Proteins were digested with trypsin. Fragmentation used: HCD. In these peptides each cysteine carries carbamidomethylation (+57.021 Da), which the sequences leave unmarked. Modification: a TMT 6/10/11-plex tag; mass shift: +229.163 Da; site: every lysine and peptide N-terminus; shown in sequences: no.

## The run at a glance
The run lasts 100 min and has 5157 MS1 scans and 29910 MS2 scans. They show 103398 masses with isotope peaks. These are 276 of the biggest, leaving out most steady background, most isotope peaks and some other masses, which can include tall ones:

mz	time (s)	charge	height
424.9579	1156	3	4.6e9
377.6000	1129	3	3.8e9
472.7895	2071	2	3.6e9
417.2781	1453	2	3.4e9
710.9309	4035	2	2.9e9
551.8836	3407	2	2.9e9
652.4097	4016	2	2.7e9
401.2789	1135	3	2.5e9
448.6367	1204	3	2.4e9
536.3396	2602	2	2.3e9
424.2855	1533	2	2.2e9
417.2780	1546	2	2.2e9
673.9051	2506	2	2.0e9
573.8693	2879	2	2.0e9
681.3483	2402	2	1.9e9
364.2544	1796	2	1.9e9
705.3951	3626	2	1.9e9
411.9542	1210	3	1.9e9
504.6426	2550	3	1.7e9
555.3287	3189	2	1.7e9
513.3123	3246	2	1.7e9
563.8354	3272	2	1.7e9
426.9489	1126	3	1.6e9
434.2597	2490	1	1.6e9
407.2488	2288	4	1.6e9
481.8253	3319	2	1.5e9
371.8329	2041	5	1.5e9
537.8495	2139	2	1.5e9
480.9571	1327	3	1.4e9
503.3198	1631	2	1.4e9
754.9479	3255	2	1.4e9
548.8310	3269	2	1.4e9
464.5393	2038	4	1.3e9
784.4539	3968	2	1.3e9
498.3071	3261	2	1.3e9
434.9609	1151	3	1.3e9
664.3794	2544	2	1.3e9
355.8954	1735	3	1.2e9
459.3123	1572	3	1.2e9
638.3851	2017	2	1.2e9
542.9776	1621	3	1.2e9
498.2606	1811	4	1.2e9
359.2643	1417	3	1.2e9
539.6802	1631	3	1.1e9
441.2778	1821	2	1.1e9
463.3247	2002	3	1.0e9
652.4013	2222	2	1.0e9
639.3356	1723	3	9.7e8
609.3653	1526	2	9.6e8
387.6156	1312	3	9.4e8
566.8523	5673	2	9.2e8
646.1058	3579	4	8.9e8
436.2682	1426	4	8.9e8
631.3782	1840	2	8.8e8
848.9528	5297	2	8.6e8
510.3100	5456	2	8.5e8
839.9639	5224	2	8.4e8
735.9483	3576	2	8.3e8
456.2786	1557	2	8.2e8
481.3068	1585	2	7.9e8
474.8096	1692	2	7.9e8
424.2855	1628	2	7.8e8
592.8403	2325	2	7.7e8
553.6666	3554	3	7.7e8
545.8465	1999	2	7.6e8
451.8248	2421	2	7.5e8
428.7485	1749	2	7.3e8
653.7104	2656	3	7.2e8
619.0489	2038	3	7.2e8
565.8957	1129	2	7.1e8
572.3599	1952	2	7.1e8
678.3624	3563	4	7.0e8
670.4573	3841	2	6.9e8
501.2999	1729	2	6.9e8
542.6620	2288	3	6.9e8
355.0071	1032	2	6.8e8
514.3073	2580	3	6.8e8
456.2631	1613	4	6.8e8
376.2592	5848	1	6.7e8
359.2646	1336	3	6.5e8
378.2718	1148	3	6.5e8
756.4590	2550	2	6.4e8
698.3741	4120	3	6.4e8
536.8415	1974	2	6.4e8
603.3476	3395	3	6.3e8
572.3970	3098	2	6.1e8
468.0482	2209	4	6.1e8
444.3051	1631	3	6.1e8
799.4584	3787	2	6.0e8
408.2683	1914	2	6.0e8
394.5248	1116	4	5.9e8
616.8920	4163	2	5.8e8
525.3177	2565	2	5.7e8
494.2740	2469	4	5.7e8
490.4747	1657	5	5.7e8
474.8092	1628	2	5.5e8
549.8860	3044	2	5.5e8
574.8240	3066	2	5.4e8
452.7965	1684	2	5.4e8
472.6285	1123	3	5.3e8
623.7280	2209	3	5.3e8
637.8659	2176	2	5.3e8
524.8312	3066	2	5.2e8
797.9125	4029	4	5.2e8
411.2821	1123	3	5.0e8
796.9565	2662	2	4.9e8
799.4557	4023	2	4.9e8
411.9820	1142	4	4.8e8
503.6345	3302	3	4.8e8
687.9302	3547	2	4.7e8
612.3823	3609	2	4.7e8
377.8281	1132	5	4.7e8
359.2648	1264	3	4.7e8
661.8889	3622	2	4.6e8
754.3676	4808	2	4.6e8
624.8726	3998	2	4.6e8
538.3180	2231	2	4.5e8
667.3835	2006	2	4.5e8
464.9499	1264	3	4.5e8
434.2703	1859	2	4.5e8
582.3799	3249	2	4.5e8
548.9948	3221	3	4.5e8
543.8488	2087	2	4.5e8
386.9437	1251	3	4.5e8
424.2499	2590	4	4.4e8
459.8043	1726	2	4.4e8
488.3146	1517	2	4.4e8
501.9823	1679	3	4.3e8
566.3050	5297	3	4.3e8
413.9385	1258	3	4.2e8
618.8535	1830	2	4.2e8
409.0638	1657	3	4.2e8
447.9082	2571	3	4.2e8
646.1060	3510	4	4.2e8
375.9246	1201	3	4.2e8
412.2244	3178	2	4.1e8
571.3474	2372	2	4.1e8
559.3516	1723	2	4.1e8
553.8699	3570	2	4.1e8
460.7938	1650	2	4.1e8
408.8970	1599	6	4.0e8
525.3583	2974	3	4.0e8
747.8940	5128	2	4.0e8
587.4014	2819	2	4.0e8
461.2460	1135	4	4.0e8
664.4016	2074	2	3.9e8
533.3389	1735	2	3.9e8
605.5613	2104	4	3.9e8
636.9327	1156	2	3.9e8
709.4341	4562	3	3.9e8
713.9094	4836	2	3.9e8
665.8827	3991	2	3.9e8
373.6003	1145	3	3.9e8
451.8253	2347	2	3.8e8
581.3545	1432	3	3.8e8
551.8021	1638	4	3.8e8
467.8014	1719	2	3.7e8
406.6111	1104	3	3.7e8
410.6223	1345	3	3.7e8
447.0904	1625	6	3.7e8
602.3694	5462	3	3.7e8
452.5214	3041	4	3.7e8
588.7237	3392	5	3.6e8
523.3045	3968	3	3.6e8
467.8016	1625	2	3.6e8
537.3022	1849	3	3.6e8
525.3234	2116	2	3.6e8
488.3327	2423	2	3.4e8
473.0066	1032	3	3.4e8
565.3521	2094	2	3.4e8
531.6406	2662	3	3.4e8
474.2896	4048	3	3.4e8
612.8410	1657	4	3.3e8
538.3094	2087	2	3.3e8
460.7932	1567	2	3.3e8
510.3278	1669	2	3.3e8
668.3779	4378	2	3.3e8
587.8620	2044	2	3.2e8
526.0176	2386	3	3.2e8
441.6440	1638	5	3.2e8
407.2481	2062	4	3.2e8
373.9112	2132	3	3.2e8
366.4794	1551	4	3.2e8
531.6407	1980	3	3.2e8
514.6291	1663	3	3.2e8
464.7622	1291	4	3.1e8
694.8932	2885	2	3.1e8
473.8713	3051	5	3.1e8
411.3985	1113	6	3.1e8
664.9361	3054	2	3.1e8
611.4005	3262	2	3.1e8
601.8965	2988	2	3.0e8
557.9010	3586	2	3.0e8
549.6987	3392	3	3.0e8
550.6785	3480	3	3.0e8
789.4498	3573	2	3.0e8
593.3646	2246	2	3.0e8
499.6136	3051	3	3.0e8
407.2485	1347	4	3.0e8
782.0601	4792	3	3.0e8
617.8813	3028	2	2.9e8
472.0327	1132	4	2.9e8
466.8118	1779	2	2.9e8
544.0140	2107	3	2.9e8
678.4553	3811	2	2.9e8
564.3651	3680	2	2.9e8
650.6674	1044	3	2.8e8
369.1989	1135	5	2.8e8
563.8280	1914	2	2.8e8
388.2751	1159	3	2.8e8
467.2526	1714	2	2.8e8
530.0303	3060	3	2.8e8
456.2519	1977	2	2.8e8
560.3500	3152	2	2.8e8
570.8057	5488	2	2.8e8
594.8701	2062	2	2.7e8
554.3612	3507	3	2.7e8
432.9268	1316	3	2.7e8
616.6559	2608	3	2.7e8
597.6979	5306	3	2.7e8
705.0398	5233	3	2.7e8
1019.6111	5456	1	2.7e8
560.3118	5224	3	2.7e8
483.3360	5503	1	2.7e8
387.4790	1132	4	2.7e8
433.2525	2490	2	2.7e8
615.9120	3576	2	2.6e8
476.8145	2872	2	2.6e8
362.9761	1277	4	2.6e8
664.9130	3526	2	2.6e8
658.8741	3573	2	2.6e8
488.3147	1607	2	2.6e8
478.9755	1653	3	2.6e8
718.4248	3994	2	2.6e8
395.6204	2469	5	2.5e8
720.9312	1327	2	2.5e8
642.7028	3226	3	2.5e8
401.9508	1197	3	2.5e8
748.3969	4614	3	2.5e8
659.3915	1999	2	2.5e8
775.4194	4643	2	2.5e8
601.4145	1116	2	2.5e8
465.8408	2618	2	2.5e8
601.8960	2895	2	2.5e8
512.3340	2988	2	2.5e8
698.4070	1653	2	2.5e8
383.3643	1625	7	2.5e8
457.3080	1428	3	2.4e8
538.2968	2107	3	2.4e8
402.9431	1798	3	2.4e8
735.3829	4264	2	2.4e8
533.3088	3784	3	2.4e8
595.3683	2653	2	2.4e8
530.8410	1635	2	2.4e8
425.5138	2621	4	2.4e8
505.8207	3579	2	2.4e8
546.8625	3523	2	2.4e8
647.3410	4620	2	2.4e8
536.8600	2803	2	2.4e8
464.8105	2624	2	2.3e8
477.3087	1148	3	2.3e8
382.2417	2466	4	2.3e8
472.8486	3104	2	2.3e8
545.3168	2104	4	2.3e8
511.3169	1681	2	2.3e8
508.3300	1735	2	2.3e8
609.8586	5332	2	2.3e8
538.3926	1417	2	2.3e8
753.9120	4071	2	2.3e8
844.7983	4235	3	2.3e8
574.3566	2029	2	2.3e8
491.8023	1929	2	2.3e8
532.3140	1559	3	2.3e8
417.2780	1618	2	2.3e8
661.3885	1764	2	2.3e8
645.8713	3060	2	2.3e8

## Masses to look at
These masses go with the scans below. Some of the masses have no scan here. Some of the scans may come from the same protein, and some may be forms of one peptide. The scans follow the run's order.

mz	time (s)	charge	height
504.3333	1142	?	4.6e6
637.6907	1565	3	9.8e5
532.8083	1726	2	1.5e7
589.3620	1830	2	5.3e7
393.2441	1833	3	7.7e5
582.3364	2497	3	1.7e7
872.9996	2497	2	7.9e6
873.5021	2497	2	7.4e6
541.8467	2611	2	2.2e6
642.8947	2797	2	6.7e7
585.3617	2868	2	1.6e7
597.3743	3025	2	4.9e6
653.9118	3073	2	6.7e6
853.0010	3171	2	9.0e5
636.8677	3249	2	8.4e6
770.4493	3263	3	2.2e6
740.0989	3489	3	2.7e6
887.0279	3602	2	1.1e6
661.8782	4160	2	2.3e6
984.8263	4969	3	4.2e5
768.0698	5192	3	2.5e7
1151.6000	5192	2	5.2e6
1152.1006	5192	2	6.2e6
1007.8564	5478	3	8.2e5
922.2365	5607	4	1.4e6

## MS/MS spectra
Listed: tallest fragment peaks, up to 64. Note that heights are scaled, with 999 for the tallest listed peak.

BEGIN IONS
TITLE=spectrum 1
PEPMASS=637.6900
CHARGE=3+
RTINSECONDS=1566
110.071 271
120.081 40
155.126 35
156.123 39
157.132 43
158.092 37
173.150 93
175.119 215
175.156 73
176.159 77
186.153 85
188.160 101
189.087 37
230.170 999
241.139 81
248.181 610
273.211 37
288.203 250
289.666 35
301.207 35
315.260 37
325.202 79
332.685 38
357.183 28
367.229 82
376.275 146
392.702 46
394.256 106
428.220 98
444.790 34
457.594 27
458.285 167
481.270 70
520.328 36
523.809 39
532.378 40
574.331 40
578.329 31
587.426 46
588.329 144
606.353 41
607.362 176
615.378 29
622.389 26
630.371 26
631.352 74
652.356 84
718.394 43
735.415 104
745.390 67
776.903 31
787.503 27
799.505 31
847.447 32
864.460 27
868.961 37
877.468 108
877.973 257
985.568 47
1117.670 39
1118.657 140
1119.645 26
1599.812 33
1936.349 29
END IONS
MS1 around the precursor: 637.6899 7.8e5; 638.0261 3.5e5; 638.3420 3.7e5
Explained peaks: 230.170: intact tag; 273.211: a1; 301.207: b1; 376.275: y1; 394.256: b3^2; 458.285: b4^2; 520.328: y3; 523.809: b5^2; 588.329: b6^2; 607.362: y4; 631.352: prec-H2O^3; 652.356: b7^2; 718.394: y5-NH3; 735.415: y5; 787.503: b3; 864.460: y6
Rank 1: AKEQMEQSGSK with an M+1 precursor (prob. 0.99)

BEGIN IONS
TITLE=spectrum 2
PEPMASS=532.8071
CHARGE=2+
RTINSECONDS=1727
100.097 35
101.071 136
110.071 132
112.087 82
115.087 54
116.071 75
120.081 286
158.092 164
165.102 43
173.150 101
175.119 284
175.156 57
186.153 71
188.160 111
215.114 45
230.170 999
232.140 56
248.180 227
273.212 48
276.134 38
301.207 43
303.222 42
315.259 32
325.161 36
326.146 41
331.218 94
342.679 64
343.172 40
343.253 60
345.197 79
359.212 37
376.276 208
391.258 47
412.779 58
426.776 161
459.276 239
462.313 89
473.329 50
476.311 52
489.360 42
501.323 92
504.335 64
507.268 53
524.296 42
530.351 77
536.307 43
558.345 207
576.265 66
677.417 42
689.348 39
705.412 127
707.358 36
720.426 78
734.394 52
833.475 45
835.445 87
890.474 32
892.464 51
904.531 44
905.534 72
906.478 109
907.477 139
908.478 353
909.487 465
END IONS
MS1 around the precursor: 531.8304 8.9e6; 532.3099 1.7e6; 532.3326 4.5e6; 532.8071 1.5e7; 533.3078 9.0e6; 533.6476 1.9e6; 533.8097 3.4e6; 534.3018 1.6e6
Explained peaks: 101.071: imm. Q; 112.087: imm. R-NH3; 120.081: imm. F; 158.092: y1-NH3; 175.119: y1; 215.114: y2-NH3; 230.170: intact tag; 232.140: y2; 303.222: a1; 331.218: b1; 343.172: y3-NH3; 459.276: b2; 507.268: y4; 524.296: prec-NH3^2; 530.351: a3; 558.345: b3; 677.417: a4; 705.412: b4; 734.394: y6; 833.475: b5
Rank 1: TQVFQGR (prob. 0.99)

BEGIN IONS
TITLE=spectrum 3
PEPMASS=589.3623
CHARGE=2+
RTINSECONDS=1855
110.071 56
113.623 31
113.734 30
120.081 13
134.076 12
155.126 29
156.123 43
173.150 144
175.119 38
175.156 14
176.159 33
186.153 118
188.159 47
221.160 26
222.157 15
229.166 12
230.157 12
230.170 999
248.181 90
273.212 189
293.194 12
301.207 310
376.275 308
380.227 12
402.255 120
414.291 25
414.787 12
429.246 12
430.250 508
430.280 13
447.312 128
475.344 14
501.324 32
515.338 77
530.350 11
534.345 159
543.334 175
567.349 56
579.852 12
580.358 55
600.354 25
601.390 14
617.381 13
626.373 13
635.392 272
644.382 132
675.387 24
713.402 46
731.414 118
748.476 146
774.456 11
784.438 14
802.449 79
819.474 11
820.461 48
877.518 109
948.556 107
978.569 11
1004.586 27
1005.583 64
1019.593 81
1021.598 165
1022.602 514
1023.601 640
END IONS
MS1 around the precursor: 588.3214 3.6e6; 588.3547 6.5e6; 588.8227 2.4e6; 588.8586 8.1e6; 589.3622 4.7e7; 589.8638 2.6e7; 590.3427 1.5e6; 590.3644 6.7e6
Explained peaks: 230.170: intact tag; 273.212: a1; 301.207: b1; 376.275: y1; 402.255: a2; 430.250: b2; 447.312: y2; 515.338: a3; 534.345: y3; 543.334: b3; 580.358: prec-H2O^2; 617.381: y4-H2O; 626.373: b4-H2O; 635.392: y4; 644.382: b4; 713.402: b5-H2O; 731.414: b5; 748.476: y5; 774.456: a6; 784.438: b6-H2O; 802.449: b6; 877.518: y6
Rank 1: AEITSAK (prob. 0.99)

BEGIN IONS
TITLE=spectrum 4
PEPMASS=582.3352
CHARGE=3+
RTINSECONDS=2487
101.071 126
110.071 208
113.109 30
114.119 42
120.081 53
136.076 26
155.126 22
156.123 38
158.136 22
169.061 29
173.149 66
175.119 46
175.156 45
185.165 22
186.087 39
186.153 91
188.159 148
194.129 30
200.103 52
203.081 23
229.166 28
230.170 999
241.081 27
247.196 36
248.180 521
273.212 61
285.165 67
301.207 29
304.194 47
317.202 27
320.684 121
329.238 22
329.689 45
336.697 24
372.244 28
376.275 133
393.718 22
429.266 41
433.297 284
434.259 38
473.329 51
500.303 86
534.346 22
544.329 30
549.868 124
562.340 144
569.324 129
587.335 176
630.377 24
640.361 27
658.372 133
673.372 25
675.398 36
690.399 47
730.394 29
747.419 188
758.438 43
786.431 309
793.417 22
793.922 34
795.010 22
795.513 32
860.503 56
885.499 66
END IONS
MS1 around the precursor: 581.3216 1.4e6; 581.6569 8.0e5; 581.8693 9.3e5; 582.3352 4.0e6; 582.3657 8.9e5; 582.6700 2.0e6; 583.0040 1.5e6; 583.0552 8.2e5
Explained peaks: 101.071: imm. Q; 200.103: internal-AGA; 230.170: intact tag; 273.212: a1; 301.207: b1; 336.697: y4-H2O^2; 372.244: b2; 376.275: y1; 429.266: b3; 433.297: y2; 500.303: b4; 544.329: y3-H2O; 562.340: y3; 569.324: b5-H2O; 587.335: b5; 630.377: a6; 640.361: b6-H2O; 658.372: b6; 673.372: y4-NH3; 690.399: y4; 730.394: y5-NH3; 747.419: y5; 758.438: a7; 786.431: b7; 860.503: y6; 885.499: b8
Rank 1: AAGASAQVLGQEGK (prob. 0.99)

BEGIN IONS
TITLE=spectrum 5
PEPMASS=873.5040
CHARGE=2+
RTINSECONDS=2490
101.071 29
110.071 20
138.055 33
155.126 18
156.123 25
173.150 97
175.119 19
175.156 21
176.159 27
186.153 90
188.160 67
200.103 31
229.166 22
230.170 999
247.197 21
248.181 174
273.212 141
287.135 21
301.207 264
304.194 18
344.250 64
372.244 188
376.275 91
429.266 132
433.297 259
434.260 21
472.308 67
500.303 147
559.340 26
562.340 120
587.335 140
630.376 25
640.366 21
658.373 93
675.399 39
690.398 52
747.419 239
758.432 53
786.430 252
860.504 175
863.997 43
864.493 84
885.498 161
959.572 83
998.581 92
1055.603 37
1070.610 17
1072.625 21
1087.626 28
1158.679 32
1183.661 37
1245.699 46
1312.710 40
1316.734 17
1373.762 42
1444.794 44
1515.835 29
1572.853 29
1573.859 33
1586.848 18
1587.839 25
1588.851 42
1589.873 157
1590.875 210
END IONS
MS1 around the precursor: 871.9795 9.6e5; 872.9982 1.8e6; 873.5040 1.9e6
Explained peaks: 101.071: imm. Q; 200.103: internal-AQ; 230.170: intact tag; 273.212: a1; 287.135: internal-SAQ; 301.207: b1; 344.250: a2; 372.244: b2; 376.275: y1; 429.266: b3; 433.297: y2; 472.308: a4; 500.303: b4; 559.340: a5; 562.340: y3; 587.335: b5; 630.376: a6; 640.366: b6-H2O; 658.373: b6; 690.398: y4; 747.419: y5; 758.432: a7; 786.430: b7; 860.504: y6; 863.997: prec-H2O^2; 864.493: prec-NH3^2; 885.498: b8; 959.572: y7; 998.581: b9; 1055.603: b10; 1070.610: y8-NH3; 1087.626: y8; 1183.661: b11; 1245.699: y10; 1312.710: b12; 1316.734: y11; 1373.762: y12; 1444.794: y13
Rank 1: AAGASAQVLGQEGK with an M+1 precursor (prob. 0.99)

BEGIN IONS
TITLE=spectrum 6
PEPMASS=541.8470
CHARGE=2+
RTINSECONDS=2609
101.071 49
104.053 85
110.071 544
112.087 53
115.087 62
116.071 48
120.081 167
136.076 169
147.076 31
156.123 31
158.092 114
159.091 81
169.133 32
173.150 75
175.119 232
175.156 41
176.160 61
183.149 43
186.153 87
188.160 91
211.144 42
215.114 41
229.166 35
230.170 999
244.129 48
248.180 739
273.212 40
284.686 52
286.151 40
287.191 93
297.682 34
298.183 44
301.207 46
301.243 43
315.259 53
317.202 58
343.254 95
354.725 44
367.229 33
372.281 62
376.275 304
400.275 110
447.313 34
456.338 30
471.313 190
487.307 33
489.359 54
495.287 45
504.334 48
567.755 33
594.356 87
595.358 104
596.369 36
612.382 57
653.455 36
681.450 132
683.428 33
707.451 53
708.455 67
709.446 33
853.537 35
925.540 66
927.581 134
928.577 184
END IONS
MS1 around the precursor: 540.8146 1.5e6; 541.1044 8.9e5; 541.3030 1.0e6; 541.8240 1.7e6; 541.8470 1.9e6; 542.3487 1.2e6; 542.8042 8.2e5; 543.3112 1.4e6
Explained peaks: 112.087: imm. R-NH3; 158.092: y1-NH3; 175.119: y1; 215.114: y2-NH3; 230.170: intact tag; 286.151: y3-NH3; 287.191: b1; 298.183: y6-NH3^2; 372.281: a2; 400.275: b2; 471.313: b3; 595.358: y6-NH3; 612.382: y6; 653.455: a5; 681.450: b5
Rank 1: GLAPIVAGR (prob. 0.70)

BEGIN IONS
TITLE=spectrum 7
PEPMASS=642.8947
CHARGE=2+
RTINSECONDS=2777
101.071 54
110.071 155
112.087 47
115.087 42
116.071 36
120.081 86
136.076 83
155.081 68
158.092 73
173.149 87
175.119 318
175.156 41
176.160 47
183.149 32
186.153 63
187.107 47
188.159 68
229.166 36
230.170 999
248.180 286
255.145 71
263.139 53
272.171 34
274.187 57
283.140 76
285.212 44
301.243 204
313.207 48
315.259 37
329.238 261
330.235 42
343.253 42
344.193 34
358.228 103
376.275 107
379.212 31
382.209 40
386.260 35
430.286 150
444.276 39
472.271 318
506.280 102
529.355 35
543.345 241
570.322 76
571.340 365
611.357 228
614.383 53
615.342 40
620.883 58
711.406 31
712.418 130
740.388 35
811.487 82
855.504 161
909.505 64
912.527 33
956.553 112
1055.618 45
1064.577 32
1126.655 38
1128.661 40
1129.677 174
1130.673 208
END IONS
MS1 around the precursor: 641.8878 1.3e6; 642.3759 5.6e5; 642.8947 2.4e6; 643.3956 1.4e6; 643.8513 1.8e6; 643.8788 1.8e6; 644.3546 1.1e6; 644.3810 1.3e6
Explained peaks: 101.071: imm. Q; 112.087: imm. R-NH3; 158.092: y1-NH3; 175.119: y1; 230.170: intact tag; 274.187: y2; 283.140: internal-PGQ; 301.243: a1; 329.238: b1; 344.193: y3-NH3; 382.209: internal-PGQV; 430.286: b2; 712.418: b5; 811.487: b6; 855.504: y8; 956.553: y9
Rank 1: VTPGQVISVR (prob. 0.99)

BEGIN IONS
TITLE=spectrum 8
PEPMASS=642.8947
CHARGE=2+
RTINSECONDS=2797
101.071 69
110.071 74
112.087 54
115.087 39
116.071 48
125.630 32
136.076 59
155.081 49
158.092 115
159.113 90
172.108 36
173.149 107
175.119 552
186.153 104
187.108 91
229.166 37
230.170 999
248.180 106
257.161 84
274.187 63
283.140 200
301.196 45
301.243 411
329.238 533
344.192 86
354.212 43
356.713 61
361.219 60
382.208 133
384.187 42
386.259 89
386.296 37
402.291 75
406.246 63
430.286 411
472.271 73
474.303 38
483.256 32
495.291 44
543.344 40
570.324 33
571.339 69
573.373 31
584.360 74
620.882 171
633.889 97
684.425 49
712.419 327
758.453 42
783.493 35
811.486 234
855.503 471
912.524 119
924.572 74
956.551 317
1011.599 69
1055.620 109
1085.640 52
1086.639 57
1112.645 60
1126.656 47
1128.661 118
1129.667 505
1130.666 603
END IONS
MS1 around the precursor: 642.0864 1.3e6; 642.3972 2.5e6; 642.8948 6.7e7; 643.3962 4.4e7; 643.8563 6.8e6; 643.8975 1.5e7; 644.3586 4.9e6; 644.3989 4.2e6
Same precursor as scan 7 and at about the same time. The peaks in common include scan 7's b1, b2, b5, b6, y1, y2, y8 and y9.
Explained peaks: 101.071: imm. Q; 112.087: imm. R-NH3; 155.081: internal-PG; 158.092: y1-NH3; 159.113: internal-SV-CO; 175.119: y1; 187.108: internal-SV; 230.170: intact tag; 257.161: y2-NH3; 274.187: y2; 283.140: internal-PGQ; 301.243: a1; 329.238: b1; 344.192: y3-NH3; 361.219: y3; 382.208: internal-PGQV; 384.187: internal-TPGQ; 402.291: a2; 430.286: b2; 474.303: y4; 495.291: internal-PGQVI; 573.373: y5; 584.360: b4; 633.889: prec-H2O^2; 684.425: a5; 712.419: b5; 758.453: y7; 783.493: a6; 811.486: b6; 855.503: y8; 924.572: b7; 956.551: y9; 1011.599: b8
Rank 1: VTPGQVISVR (prob. 0.99)

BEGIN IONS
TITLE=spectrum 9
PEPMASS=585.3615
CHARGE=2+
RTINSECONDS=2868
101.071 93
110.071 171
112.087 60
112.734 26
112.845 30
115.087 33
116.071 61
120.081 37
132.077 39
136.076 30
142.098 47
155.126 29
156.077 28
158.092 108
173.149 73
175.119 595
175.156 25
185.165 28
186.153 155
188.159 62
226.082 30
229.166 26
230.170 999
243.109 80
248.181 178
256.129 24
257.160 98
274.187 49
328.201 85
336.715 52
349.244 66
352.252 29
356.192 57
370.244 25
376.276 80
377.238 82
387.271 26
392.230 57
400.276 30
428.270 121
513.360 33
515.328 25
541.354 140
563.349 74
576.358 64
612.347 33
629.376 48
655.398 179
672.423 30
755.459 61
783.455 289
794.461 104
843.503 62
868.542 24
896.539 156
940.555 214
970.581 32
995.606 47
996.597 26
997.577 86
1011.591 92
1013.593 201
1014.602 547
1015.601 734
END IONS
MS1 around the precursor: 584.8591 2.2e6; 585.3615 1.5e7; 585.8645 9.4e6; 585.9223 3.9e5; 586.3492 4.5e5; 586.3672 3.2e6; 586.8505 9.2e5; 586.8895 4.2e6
Explained peaks: 101.071: imm. Q; 112.087: imm. R-NH3; 158.092: y1-NH3; 175.119: y1; 230.170: intact tag; 257.160: y2-NH3; 274.187: y2; 356.192: internal-INQ; 370.244: y3-NH3; 387.271: y3; 400.276: a2; 428.270: b2; 513.360: a3; 515.328: y4; 541.354: b3; 576.358: prec-H2O^2; 612.347: y5-NH3; 629.376: y5; 655.398: b4; 755.459: a5; 783.455: b5; 843.503: y7; 868.542: a6; 896.539: b6; 995.606: b7
Rank 1: PTINQLVR (prob. 0.99)

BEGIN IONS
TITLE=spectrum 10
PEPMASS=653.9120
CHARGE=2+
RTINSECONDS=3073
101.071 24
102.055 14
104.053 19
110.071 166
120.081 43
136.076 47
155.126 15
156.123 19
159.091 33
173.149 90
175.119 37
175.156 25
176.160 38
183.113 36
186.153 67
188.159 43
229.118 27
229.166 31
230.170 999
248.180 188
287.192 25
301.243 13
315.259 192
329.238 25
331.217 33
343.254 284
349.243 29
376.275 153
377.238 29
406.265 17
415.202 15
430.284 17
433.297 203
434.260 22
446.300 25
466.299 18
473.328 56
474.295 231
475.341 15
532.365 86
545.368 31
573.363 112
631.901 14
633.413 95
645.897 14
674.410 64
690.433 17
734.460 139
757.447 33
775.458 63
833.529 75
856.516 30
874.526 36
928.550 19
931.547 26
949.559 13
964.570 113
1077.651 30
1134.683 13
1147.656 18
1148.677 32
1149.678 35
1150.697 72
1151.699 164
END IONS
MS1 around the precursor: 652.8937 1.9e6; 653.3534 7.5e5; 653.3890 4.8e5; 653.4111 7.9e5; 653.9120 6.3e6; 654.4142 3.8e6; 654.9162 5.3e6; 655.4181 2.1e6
Explained peaks: 104.053: imm. M; 230.170: intact tag; 315.259: a1; 343.254: b1; 376.275: y1; 433.297: y2; 446.300: a2; 474.295: b2; 532.365: y3; 545.368: a3; 573.363: b3; 633.413: y4; 674.410: b4; 734.460: y5; 757.447: b5-H2O; 775.458: b5; 833.529: y6; 856.516: b6-H2O; 874.526: b6; 931.547: b7; 964.570: y7
Rank 1: IMVTTVGK (prob. 0.99)

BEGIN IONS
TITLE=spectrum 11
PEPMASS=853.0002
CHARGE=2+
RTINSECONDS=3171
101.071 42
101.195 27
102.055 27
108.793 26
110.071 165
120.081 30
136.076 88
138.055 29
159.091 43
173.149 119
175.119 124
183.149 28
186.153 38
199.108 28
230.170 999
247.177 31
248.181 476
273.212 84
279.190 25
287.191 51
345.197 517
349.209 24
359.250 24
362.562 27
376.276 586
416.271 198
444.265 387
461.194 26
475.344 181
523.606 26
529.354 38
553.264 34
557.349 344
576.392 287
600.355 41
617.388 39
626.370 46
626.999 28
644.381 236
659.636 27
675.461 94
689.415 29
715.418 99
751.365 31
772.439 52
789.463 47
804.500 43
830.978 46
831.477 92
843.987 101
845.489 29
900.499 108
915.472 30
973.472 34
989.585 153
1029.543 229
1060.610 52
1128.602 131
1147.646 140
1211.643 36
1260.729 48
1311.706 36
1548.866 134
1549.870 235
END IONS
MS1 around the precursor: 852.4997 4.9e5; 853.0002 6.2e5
Explained peaks: 101.071: imm. Q; 102.055: imm. E; 230.170: intact tag; 345.197: b1; 359.250: y1-NH3; 376.276: y1; 416.271: a2; 444.265: b2; 475.344: y2; 529.354: a3; 557.349: b3; 576.392: y3; 626.370: b4-H2O; 644.381: b4; 675.461: y4; 715.418: b5; 772.439: b6; 804.500: y5; 843.987: prec-NH3^2; 900.499: b7; 989.585: y7; 1029.543: b8; 1060.610: y8; 1128.602: b9; 1147.646: y9; 1211.643: b10-H2O; 1260.729: y10; 1311.706: b11-NH3
Rank 1: DVLSAGQEVTVK with an M+1 precursor (prob. 0.99)

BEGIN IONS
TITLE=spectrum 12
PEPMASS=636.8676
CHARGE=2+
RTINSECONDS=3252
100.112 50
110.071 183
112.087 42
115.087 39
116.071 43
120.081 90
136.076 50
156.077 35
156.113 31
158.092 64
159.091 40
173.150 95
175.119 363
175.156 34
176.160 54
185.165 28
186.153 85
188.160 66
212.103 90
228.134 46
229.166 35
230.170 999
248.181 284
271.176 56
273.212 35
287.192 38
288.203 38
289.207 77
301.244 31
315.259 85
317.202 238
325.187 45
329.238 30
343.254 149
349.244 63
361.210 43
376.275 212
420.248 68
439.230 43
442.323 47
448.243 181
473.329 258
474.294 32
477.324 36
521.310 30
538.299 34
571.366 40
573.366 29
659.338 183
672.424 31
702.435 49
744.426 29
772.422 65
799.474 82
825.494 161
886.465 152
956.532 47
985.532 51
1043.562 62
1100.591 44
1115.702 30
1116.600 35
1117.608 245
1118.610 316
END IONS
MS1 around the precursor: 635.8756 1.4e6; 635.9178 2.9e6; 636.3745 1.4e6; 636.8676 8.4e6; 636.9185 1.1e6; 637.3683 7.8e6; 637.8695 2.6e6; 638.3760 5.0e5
Explained peaks: 112.087: imm. R-NH3; 158.092: y1-NH3; 175.119: y1; 230.170: intact tag; 271.176: y2-NH3; 288.203: y2; 289.207: a1; 317.202: b1; 325.187: internal-PNL; 420.248: a2; 439.230: internal-PNLN; 448.243: b2; 538.299: internal-PNLNV; 659.338: b4; 744.426: a5; 772.422: b5; 825.494: y7; 886.465: b6; 956.532: y8; 985.532: b7
Rank 1: SMPNLNVIR (prob. 0.99)

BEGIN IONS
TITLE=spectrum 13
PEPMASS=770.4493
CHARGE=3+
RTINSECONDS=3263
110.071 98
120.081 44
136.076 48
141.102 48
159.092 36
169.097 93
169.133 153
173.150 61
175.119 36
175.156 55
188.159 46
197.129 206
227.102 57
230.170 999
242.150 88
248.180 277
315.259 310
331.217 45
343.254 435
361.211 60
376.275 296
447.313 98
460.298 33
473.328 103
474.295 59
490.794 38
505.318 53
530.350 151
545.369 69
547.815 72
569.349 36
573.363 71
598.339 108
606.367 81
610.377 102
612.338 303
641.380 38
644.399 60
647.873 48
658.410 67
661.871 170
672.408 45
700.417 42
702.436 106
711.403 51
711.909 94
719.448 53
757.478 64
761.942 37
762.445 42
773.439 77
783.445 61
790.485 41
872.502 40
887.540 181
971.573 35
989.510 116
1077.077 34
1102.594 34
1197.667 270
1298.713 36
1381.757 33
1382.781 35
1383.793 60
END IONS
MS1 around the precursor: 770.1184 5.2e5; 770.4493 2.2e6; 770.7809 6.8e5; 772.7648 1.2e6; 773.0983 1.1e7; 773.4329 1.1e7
Explained peaks: 136.076: imm. Y; 230.170: intact tag; 331.217: a1; 376.275: y1; 490.794: b4^2; 505.318: y2; 547.815: b5^2; 606.367: y3; 612.338: b6^2; 661.871: b7^2; 711.403: b8^2; 711.909: b8^2+i; 719.448: y4; 790.485: y5; 887.540: y6
Rank 1: EKYTNEVVPALTEK with an M+1 precursor (prob. 0.99)

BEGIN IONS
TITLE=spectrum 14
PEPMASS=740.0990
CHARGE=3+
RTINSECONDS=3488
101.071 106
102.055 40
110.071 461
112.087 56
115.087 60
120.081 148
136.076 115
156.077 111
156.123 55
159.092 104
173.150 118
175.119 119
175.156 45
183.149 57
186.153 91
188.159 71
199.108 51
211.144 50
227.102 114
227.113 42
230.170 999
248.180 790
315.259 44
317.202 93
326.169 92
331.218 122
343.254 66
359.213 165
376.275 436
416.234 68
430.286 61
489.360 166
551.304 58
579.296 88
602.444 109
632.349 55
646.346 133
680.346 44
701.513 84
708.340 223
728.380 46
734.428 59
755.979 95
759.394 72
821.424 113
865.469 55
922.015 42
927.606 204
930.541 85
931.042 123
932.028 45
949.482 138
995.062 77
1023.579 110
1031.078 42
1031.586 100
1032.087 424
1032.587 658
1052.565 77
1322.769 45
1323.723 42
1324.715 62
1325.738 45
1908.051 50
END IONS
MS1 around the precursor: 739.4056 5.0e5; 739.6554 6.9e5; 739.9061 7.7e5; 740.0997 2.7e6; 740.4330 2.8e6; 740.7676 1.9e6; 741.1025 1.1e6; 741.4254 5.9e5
Explained peaks: 101.071: imm. Q; 102.055: imm. E; 112.087: imm. R-NH3; 136.076: imm. Y; 230.170: intact tag; 326.169: internal-PEV; 331.218: a1; 359.213: b1; 376.275: y1; 416.234: b2; 489.360: y2; 551.304: a3; 579.296: b3; 602.444: y3; 646.346: b9^2; 680.346: a4; 701.513: y4; 708.340: b4; 734.428: prec-NH3^3; 755.979: y11^2; 759.394: b11^2; 821.424: b5; 865.469: b13^2; 922.015: b14^2; 927.606: y6; 930.541: y14^2; 931.042: y14^2+i; 949.482: b6
Rank 1: EGYELQVSRPEVIIK (prob. 0.99)

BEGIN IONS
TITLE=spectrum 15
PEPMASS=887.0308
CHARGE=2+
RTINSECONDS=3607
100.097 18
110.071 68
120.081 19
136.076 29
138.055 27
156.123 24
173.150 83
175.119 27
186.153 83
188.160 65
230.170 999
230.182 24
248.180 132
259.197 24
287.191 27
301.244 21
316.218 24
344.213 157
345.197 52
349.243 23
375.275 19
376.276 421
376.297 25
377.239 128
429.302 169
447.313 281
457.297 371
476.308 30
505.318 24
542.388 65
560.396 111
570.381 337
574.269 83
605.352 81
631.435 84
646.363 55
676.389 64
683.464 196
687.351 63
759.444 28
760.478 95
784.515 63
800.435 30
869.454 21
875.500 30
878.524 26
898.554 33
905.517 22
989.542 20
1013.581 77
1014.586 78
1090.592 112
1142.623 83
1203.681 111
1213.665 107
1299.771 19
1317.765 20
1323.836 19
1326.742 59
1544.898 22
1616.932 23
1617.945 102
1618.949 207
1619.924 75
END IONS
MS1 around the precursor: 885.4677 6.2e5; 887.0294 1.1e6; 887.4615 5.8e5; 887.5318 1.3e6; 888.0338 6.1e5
Explained peaks: 230.170: intact tag; 259.197: a1; 287.191: b1; 316.218: a2; 344.213: b2; 376.276: y1; 429.302: a3; 447.313: y2; 457.297: b3; 542.388: y3-H2O; 560.396: y3; 570.381: b4; 631.435: y4; 683.464: b5; 760.478: y5; 784.515: b6; 875.500: y6; 898.554: b7; 989.542: y7; 1013.581: b8; 1014.586: b8+i; 1090.592: y8; 1142.623: b9; 1203.681: y9; 1213.665: b10; 1326.742: b11
Rank 1: GGLILTNDEAIAK (prob. 0.99)

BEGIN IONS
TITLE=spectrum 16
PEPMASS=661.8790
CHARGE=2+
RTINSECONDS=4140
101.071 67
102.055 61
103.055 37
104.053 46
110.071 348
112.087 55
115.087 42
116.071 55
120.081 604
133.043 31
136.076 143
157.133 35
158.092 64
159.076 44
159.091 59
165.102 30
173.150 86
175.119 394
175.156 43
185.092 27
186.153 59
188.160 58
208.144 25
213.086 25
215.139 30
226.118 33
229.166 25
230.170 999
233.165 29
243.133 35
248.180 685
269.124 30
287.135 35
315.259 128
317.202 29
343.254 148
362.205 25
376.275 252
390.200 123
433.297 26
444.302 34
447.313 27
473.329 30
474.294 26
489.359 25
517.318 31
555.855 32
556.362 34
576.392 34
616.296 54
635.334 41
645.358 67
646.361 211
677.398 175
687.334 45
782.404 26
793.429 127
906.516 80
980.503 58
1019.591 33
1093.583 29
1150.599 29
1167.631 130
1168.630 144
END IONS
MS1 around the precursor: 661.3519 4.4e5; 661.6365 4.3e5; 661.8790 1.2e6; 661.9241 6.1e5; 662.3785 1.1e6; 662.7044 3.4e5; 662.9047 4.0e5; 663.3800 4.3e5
Explained peaks: 102.055: imm. E; 112.087: imm. R-NH3; 120.081: imm. F; 158.092: y1-NH3; 175.119: y1; 230.170: intact tag; 287.135: y2-NH3; 315.259: a1; 343.254: b1; 444.302: b2; 646.361: b4; 677.398: y5; 793.429: b5; 906.516: b6; 980.503: y8; 1019.591: b7
Rank 1: ITSDFLLER (prob. 0.99)

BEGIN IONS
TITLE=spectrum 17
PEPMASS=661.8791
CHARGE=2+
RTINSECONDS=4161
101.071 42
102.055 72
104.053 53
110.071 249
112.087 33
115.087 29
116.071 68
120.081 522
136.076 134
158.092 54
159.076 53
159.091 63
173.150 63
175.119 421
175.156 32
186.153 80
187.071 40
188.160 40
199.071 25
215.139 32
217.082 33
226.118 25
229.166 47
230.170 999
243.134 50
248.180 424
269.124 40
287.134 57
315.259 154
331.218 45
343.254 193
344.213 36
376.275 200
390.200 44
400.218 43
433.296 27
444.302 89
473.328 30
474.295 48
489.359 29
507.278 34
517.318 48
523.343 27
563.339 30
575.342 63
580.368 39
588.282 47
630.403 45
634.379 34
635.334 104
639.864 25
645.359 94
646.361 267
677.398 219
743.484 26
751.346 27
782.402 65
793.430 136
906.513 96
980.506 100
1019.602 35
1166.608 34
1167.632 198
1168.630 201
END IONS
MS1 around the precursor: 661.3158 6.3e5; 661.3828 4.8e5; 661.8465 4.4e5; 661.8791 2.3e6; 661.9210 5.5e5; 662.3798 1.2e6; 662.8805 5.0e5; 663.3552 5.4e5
Same precursor as scan 16 and at about the same time. Recurring here: that scan's b2, b4, b5, b6, b7, y1, y5 and y8.
Explained peaks: 102.055: imm. E; 112.087: imm. R-NH3; 120.081: imm. F; 158.092: y1-NH3; 175.119: y1; 230.170: intact tag; 287.134: y2-NH3; 315.259: a1; 343.254: b1; 400.218: y3-NH3; 444.302: b2; 646.361: b4; 677.398: y5; 793.430: b5; 906.513: b6; 980.506: y8; 1019.602: b7
Rank 1: ITSDFLLER (prob. 0.99)

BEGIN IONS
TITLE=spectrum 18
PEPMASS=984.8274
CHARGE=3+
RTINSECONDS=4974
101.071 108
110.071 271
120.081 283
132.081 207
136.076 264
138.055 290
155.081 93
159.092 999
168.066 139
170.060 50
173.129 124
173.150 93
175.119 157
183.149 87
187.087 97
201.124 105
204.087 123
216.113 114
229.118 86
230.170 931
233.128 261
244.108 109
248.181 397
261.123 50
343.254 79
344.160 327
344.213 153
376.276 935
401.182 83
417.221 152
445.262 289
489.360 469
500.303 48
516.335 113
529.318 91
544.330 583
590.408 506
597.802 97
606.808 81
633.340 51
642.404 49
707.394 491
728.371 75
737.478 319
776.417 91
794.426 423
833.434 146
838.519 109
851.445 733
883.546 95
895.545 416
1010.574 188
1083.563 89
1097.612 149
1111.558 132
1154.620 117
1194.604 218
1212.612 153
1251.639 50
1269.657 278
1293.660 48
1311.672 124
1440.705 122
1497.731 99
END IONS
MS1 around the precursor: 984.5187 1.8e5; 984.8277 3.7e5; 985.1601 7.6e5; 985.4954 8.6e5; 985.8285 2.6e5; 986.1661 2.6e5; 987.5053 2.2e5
Explained peaks: 120.081: imm. F; 136.076: imm. Y; 155.081: internal-GP; 159.092: imm. W; 173.129: internal-TV-CO; 201.124: internal-TV; 216.113: internal-GW-CO; 229.118: internal-VE; 230.170: intact tag; 233.128: internal-PY-CO; 244.108: internal-GW; 261.123: internal-PY; 344.213: b1; 376.276: y1; 445.262: b2; 489.360: y2; 516.335: a3; 544.330: b3; 590.408: y3; 707.394: b4; 737.478: y4; 776.417: b5-H2O; 794.426: b5; 833.434: b6-H2O; 838.519: y5; 851.445: b6; 895.545: y6; 1010.574: y7; 1083.563: a8; 1097.612: y8; 1111.558: b8; 1154.620: y9; 1194.604: b9-H2O; 1212.612: b9; 1251.639: y10-NH3; 1293.660: b10-H2O; 1311.672: b10; 1440.705: b11; 1497.731: b12
Rank 1: NTVYSGPYTVEGWNGSN[Deamidated]GTFTLK with an M+1 precursor (prob. 0.90)

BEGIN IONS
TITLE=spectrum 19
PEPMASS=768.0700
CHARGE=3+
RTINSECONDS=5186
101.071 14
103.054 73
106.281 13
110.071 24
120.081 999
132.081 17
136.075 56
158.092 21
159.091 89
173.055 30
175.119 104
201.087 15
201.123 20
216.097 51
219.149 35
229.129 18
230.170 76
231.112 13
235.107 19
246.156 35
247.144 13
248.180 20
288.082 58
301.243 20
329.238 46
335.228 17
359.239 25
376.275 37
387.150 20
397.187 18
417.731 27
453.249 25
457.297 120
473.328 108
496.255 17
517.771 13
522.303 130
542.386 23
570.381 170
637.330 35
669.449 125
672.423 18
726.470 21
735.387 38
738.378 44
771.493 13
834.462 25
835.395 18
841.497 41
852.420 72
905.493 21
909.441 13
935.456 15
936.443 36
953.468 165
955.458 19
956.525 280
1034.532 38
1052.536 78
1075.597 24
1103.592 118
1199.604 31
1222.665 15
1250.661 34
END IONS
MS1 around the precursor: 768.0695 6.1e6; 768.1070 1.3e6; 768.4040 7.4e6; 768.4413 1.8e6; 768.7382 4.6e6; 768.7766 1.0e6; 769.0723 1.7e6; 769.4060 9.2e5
Explained peaks: 101.071: imm. Q; 120.081: imm. F; 136.075: imm. Y; 158.092: y1-NH3; 173.055: internal-GD; 175.119: y1; 201.123: internal-VT; 216.097: internal-TN; 219.149: internal-FV-CO; 229.129: y2-NH3; 230.170: intact tag; 246.156: y2; 247.144: internal-FV; 288.082: internal-GDD; 301.243: a1; 329.238: b1; 359.239: y3; 387.150: internal-VGDD; 457.297: b2; 517.771: y9-H2O^2; 522.303: y4; 542.386: a3; 570.381: b3; 637.330: y5; 669.449: b4; 726.470: b5; 738.378: y6; 835.395: y7-NH3; 841.497: b6; 852.420: y7; 935.456: y8-H2O; 936.443: y8-NH3; 953.468: y8; 956.525: b7; 1034.532: y9-H2O; 1052.536: y9; 1075.597: a8; 1103.592: b8; 1199.604: y10; 1222.665: a9; 1250.661: b9
Rank 1: VQLVGDDFFVTNTDYLAR (prob. 0.99)
Probably mixed in: AYEAAVAELGLDVVAQPK (3+), giving 376.275: y1; 473.328: y2; 672.423: y4; 735.387: b5; 771.493: y5; 905.493: b7

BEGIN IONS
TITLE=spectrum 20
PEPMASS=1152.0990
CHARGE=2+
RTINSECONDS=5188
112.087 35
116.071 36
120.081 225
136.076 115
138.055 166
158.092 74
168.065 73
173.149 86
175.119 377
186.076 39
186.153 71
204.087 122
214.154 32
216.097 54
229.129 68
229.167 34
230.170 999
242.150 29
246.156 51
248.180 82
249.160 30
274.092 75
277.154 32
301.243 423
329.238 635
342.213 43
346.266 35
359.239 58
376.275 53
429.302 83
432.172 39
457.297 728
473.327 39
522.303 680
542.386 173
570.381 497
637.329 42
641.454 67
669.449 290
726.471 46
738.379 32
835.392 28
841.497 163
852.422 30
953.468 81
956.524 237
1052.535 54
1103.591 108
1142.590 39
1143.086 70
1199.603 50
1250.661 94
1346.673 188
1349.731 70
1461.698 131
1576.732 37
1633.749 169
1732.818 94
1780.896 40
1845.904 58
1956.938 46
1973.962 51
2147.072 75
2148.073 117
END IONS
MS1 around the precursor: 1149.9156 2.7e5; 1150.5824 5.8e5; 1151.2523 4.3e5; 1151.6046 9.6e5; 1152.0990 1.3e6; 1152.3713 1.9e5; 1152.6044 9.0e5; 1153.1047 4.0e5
Explained peaks: 112.087: imm. R-NH3; 120.081: imm. F; 136.076: imm. Y; 158.092: y1-NH3; 175.119: y1; 214.154: internal-QL-CO; 216.097: internal-TN; 229.129: y2-NH3; 230.170: intact tag; 242.150: internal-QL; 246.156: y2; 249.160: internal-YL-CO; 277.154: internal-YL; 301.243: a1; 329.238: b1; 342.213: y3-NH3; 359.239: y3; 429.302: a2; 432.172: internal-TNTD; 457.297: b2; 522.303: y4; 542.386: a3; 570.381: b3; 637.329: y5; 641.454: a4; 669.449: b4; 726.471: b5; 738.379: y6; 835.392: y7-NH3; 841.497: b6; 852.422: y7; 953.468: y8; 956.524: b7; 1052.535: y9; 1103.591: b8; 1142.590: prec-H2O^2; 1143.086: prec-NH3^2; 1199.603: y10; 1250.661: b9; 1346.673: y11; 1349.731: b10; 1461.698: y12; 1576.732: y13; 1633.749: y14; 1732.818: y15; 1780.896: b14; 1845.904: y16; 1956.938: y17-NH3; 1973.962: y17
Rank 1: VQLVGDDFFVTNTDYLAR with an M+1 precursor (prob. 0.99)

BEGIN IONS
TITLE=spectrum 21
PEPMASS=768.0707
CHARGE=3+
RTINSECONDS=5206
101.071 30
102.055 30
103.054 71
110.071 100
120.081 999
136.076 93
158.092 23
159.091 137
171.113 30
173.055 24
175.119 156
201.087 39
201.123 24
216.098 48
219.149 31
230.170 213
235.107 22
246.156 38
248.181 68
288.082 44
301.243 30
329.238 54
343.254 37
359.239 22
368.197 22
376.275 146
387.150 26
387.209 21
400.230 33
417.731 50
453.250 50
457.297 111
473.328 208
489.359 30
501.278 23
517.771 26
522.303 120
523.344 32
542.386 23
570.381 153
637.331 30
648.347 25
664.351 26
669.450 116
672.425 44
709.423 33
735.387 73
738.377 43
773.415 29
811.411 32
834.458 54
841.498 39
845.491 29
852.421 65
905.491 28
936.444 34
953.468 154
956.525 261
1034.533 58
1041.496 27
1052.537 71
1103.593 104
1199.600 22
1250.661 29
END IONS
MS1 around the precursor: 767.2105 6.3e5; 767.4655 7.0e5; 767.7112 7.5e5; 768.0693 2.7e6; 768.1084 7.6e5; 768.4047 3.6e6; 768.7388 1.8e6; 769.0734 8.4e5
Same precursor as scan 19 and at about the same time. The peaks in common include scan 19's y3, y4, y5, y6, y7, y8, y9 and y10.
Explained peaks: 101.071: imm. Q; 120.081: imm. F; 136.076: imm. Y; 158.092: y1-NH3; 173.055: internal-GD; 175.119: y1; 201.123: internal-VT; 216.098: internal-TN; 230.170: intact tag; 246.156: y2; 288.082: internal-GDD; 301.243: a1; 329.238: b1; 359.239: y3; 387.150: internal-VGDD; 457.297: b2; 517.771: y9-H2O^2; 522.303: y4; 542.386: a3; 570.381: b3; 637.331: y5; 669.450: b4; 738.377: y6; 841.498: b6; 852.421: y7; 936.444: y8-NH3; 953.468: y8; 956.525: b7; 1034.533: y9-H2O; 1052.537: y9; 1103.593: b8; 1199.600: y10; 1250.661: b9
Rank 1: VQLVGDDFFVTNTDYLAR (prob. 0.99)
Probably mixed in: AYEAAVAELGLDVVAQPK (3+), giving 376.275: y1; 473.328: y2; 664.351: b4; 672.425: y4; 735.387: b5; 834.458: b6; 905.491: b7

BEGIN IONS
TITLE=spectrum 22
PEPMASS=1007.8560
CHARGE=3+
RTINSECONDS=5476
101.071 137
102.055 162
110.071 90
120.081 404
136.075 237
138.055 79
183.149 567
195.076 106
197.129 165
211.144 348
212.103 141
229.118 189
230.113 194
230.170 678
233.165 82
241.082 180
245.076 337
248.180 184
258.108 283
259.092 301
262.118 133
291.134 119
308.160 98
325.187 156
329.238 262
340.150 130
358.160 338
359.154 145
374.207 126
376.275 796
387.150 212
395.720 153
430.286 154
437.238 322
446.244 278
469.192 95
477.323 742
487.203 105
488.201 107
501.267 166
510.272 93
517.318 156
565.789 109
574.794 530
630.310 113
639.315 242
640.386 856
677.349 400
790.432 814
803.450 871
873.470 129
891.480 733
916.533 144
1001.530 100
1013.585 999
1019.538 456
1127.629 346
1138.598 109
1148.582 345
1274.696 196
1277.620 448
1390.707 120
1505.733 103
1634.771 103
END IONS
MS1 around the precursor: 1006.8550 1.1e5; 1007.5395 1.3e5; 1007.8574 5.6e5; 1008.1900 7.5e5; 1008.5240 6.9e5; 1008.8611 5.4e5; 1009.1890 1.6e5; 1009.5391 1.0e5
Explained peaks: 101.071: imm. Q; 102.055: imm. E; 120.081: imm. F; 136.075: imm. Y; 183.149: internal-PI-CO; 211.144: internal-PI; 212.103: internal-NP; 229.118: internal-LD; 230.113: internal-TQ; 230.170: intact tag; 241.082: internal-EE-H2O; 245.076: internal-DE; 258.108: internal-QE; 259.092: internal-EE; 262.118: internal-FN; 325.187: internal-NPI; 329.238: b1; 340.150: internal-ELD-H2O; 358.160: internal-ELD; 359.154: internal-TQE; 374.207: internal-PIY; 376.275: y1; 387.150: internal-QEE; 430.286: b2; 477.323: y2; 487.203: internal-EELD; 488.201: internal-TQEE; 517.318: b3; 640.386: y3; 677.349: b4; 790.432: b5; 803.450: y4; 873.470: b6-H2O; 891.480: b6; 916.533: y5; 1001.530: b7-H2O; 1013.585: y6; 1019.538: b7; 1127.629: y7; 1148.582: b8; 1274.696: y8; 1277.620: b9; 1390.707: b10; 1505.733: b11; 1634.771: b12
Rank 1: VTSCLTQEELDELFNPIYYTK (prob. 0.50) / VTSCLTQEEIDELFNPIYYTK (prob. 0.50)

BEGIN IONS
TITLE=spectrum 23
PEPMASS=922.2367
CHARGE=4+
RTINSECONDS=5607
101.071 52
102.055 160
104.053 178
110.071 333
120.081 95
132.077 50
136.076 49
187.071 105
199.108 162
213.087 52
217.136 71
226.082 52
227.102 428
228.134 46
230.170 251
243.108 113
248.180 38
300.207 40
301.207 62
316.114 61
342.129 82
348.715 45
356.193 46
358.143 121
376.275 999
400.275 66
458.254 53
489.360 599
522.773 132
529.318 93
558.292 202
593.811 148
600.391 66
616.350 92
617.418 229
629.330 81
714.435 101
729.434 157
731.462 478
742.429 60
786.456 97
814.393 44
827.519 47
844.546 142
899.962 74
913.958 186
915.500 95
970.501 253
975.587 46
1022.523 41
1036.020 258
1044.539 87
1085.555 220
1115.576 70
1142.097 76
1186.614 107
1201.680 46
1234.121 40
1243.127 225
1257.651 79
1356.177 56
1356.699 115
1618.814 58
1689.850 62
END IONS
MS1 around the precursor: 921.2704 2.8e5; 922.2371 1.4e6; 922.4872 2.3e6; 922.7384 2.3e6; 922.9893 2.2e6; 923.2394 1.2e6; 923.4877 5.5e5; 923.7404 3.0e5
Explained peaks: 101.071: imm. Q; 102.055: imm. E; 104.053: imm. M; 110.071: imm. H; 120.081: imm. F; 187.071: internal-GE; 199.108: internal-PE-CO; 213.087: internal-DP; 227.102: internal-PE; 228.134: internal-IN; 230.170: intact tag; 243.108: internal-NQ; 301.207: b1; 316.114: internal-GEE; 342.129: internal-DPE; 356.193: internal-INQ; 358.143: internal-PEM; 376.275: y1; 400.275: b2; 489.360: y2; 529.318: b3; 600.391: y3-NH3; 616.350: b4; 617.418: y3; 714.435: y4-NH3; 729.434: b5; 731.462: y4; 786.456: b6; 827.519: y5-NH3; 844.546: y5; 913.958: b16^2; 915.500: b7; 970.501: b17^2; 975.587: y6; 1036.020: b18^2; 1044.539: b8; 1085.555: b19^2; 1115.576: b9; 1142.097: b20^2; 1186.614: b10; 1201.680: y8; 1234.121: b22-H2O^2; 1243.127: b22^2; 1257.651: b11; 1356.177: b24^2; 1618.814: b14; 1689.850: b15
Rank 1: AVESLGEEAAAVFDAHLMVLSDPEMINQIK (prob. 0.99)

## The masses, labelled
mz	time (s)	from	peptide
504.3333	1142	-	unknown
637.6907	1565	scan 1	AKEQMEQSGSK with an M+1 precursor
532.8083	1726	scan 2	TQVFQGR
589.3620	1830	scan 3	AEITSAK
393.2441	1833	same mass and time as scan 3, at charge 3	AEITSAK
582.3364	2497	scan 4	AAGASAQVLGQEGK
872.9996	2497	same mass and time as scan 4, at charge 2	AAGASAQVLGQEGK
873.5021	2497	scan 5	AAGASAQVLGQEGK with an M+1 precursor
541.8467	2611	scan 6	GLAPIVAGR (uncertain)
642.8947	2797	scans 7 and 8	VTPGQVISVR
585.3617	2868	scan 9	PTINQLVR
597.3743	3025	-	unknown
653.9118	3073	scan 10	IMVTTVGK
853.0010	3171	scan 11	DVLSAGQEVTVK with an M+1 precursor
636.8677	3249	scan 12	SMPNLNVIR
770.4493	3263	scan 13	EKYTNEVVPALTEK with an M+1 precursor
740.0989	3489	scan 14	EGYELQVSRPEVIIK
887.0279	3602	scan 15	GGLILTNDEAIAK
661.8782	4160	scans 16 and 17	ITSDFLLER
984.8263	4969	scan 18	NTVYSGPYTVEGWNGSN[Deamidated]GTFTLK with an M+1 precursor
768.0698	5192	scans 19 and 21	VQLVGDDFFVTNTDYLAR
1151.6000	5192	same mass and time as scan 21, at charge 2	VQLVGDDFFVTNTDYLAR
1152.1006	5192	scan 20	VQLVGDDFFVTNTDYLAR with an M+1 precursor
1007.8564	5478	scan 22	VTSCLTQEELDELFNPIYYTK (I or L uncertain)
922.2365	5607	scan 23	AVESLGEEAAAVFDAHLMVLSDPEMINQIK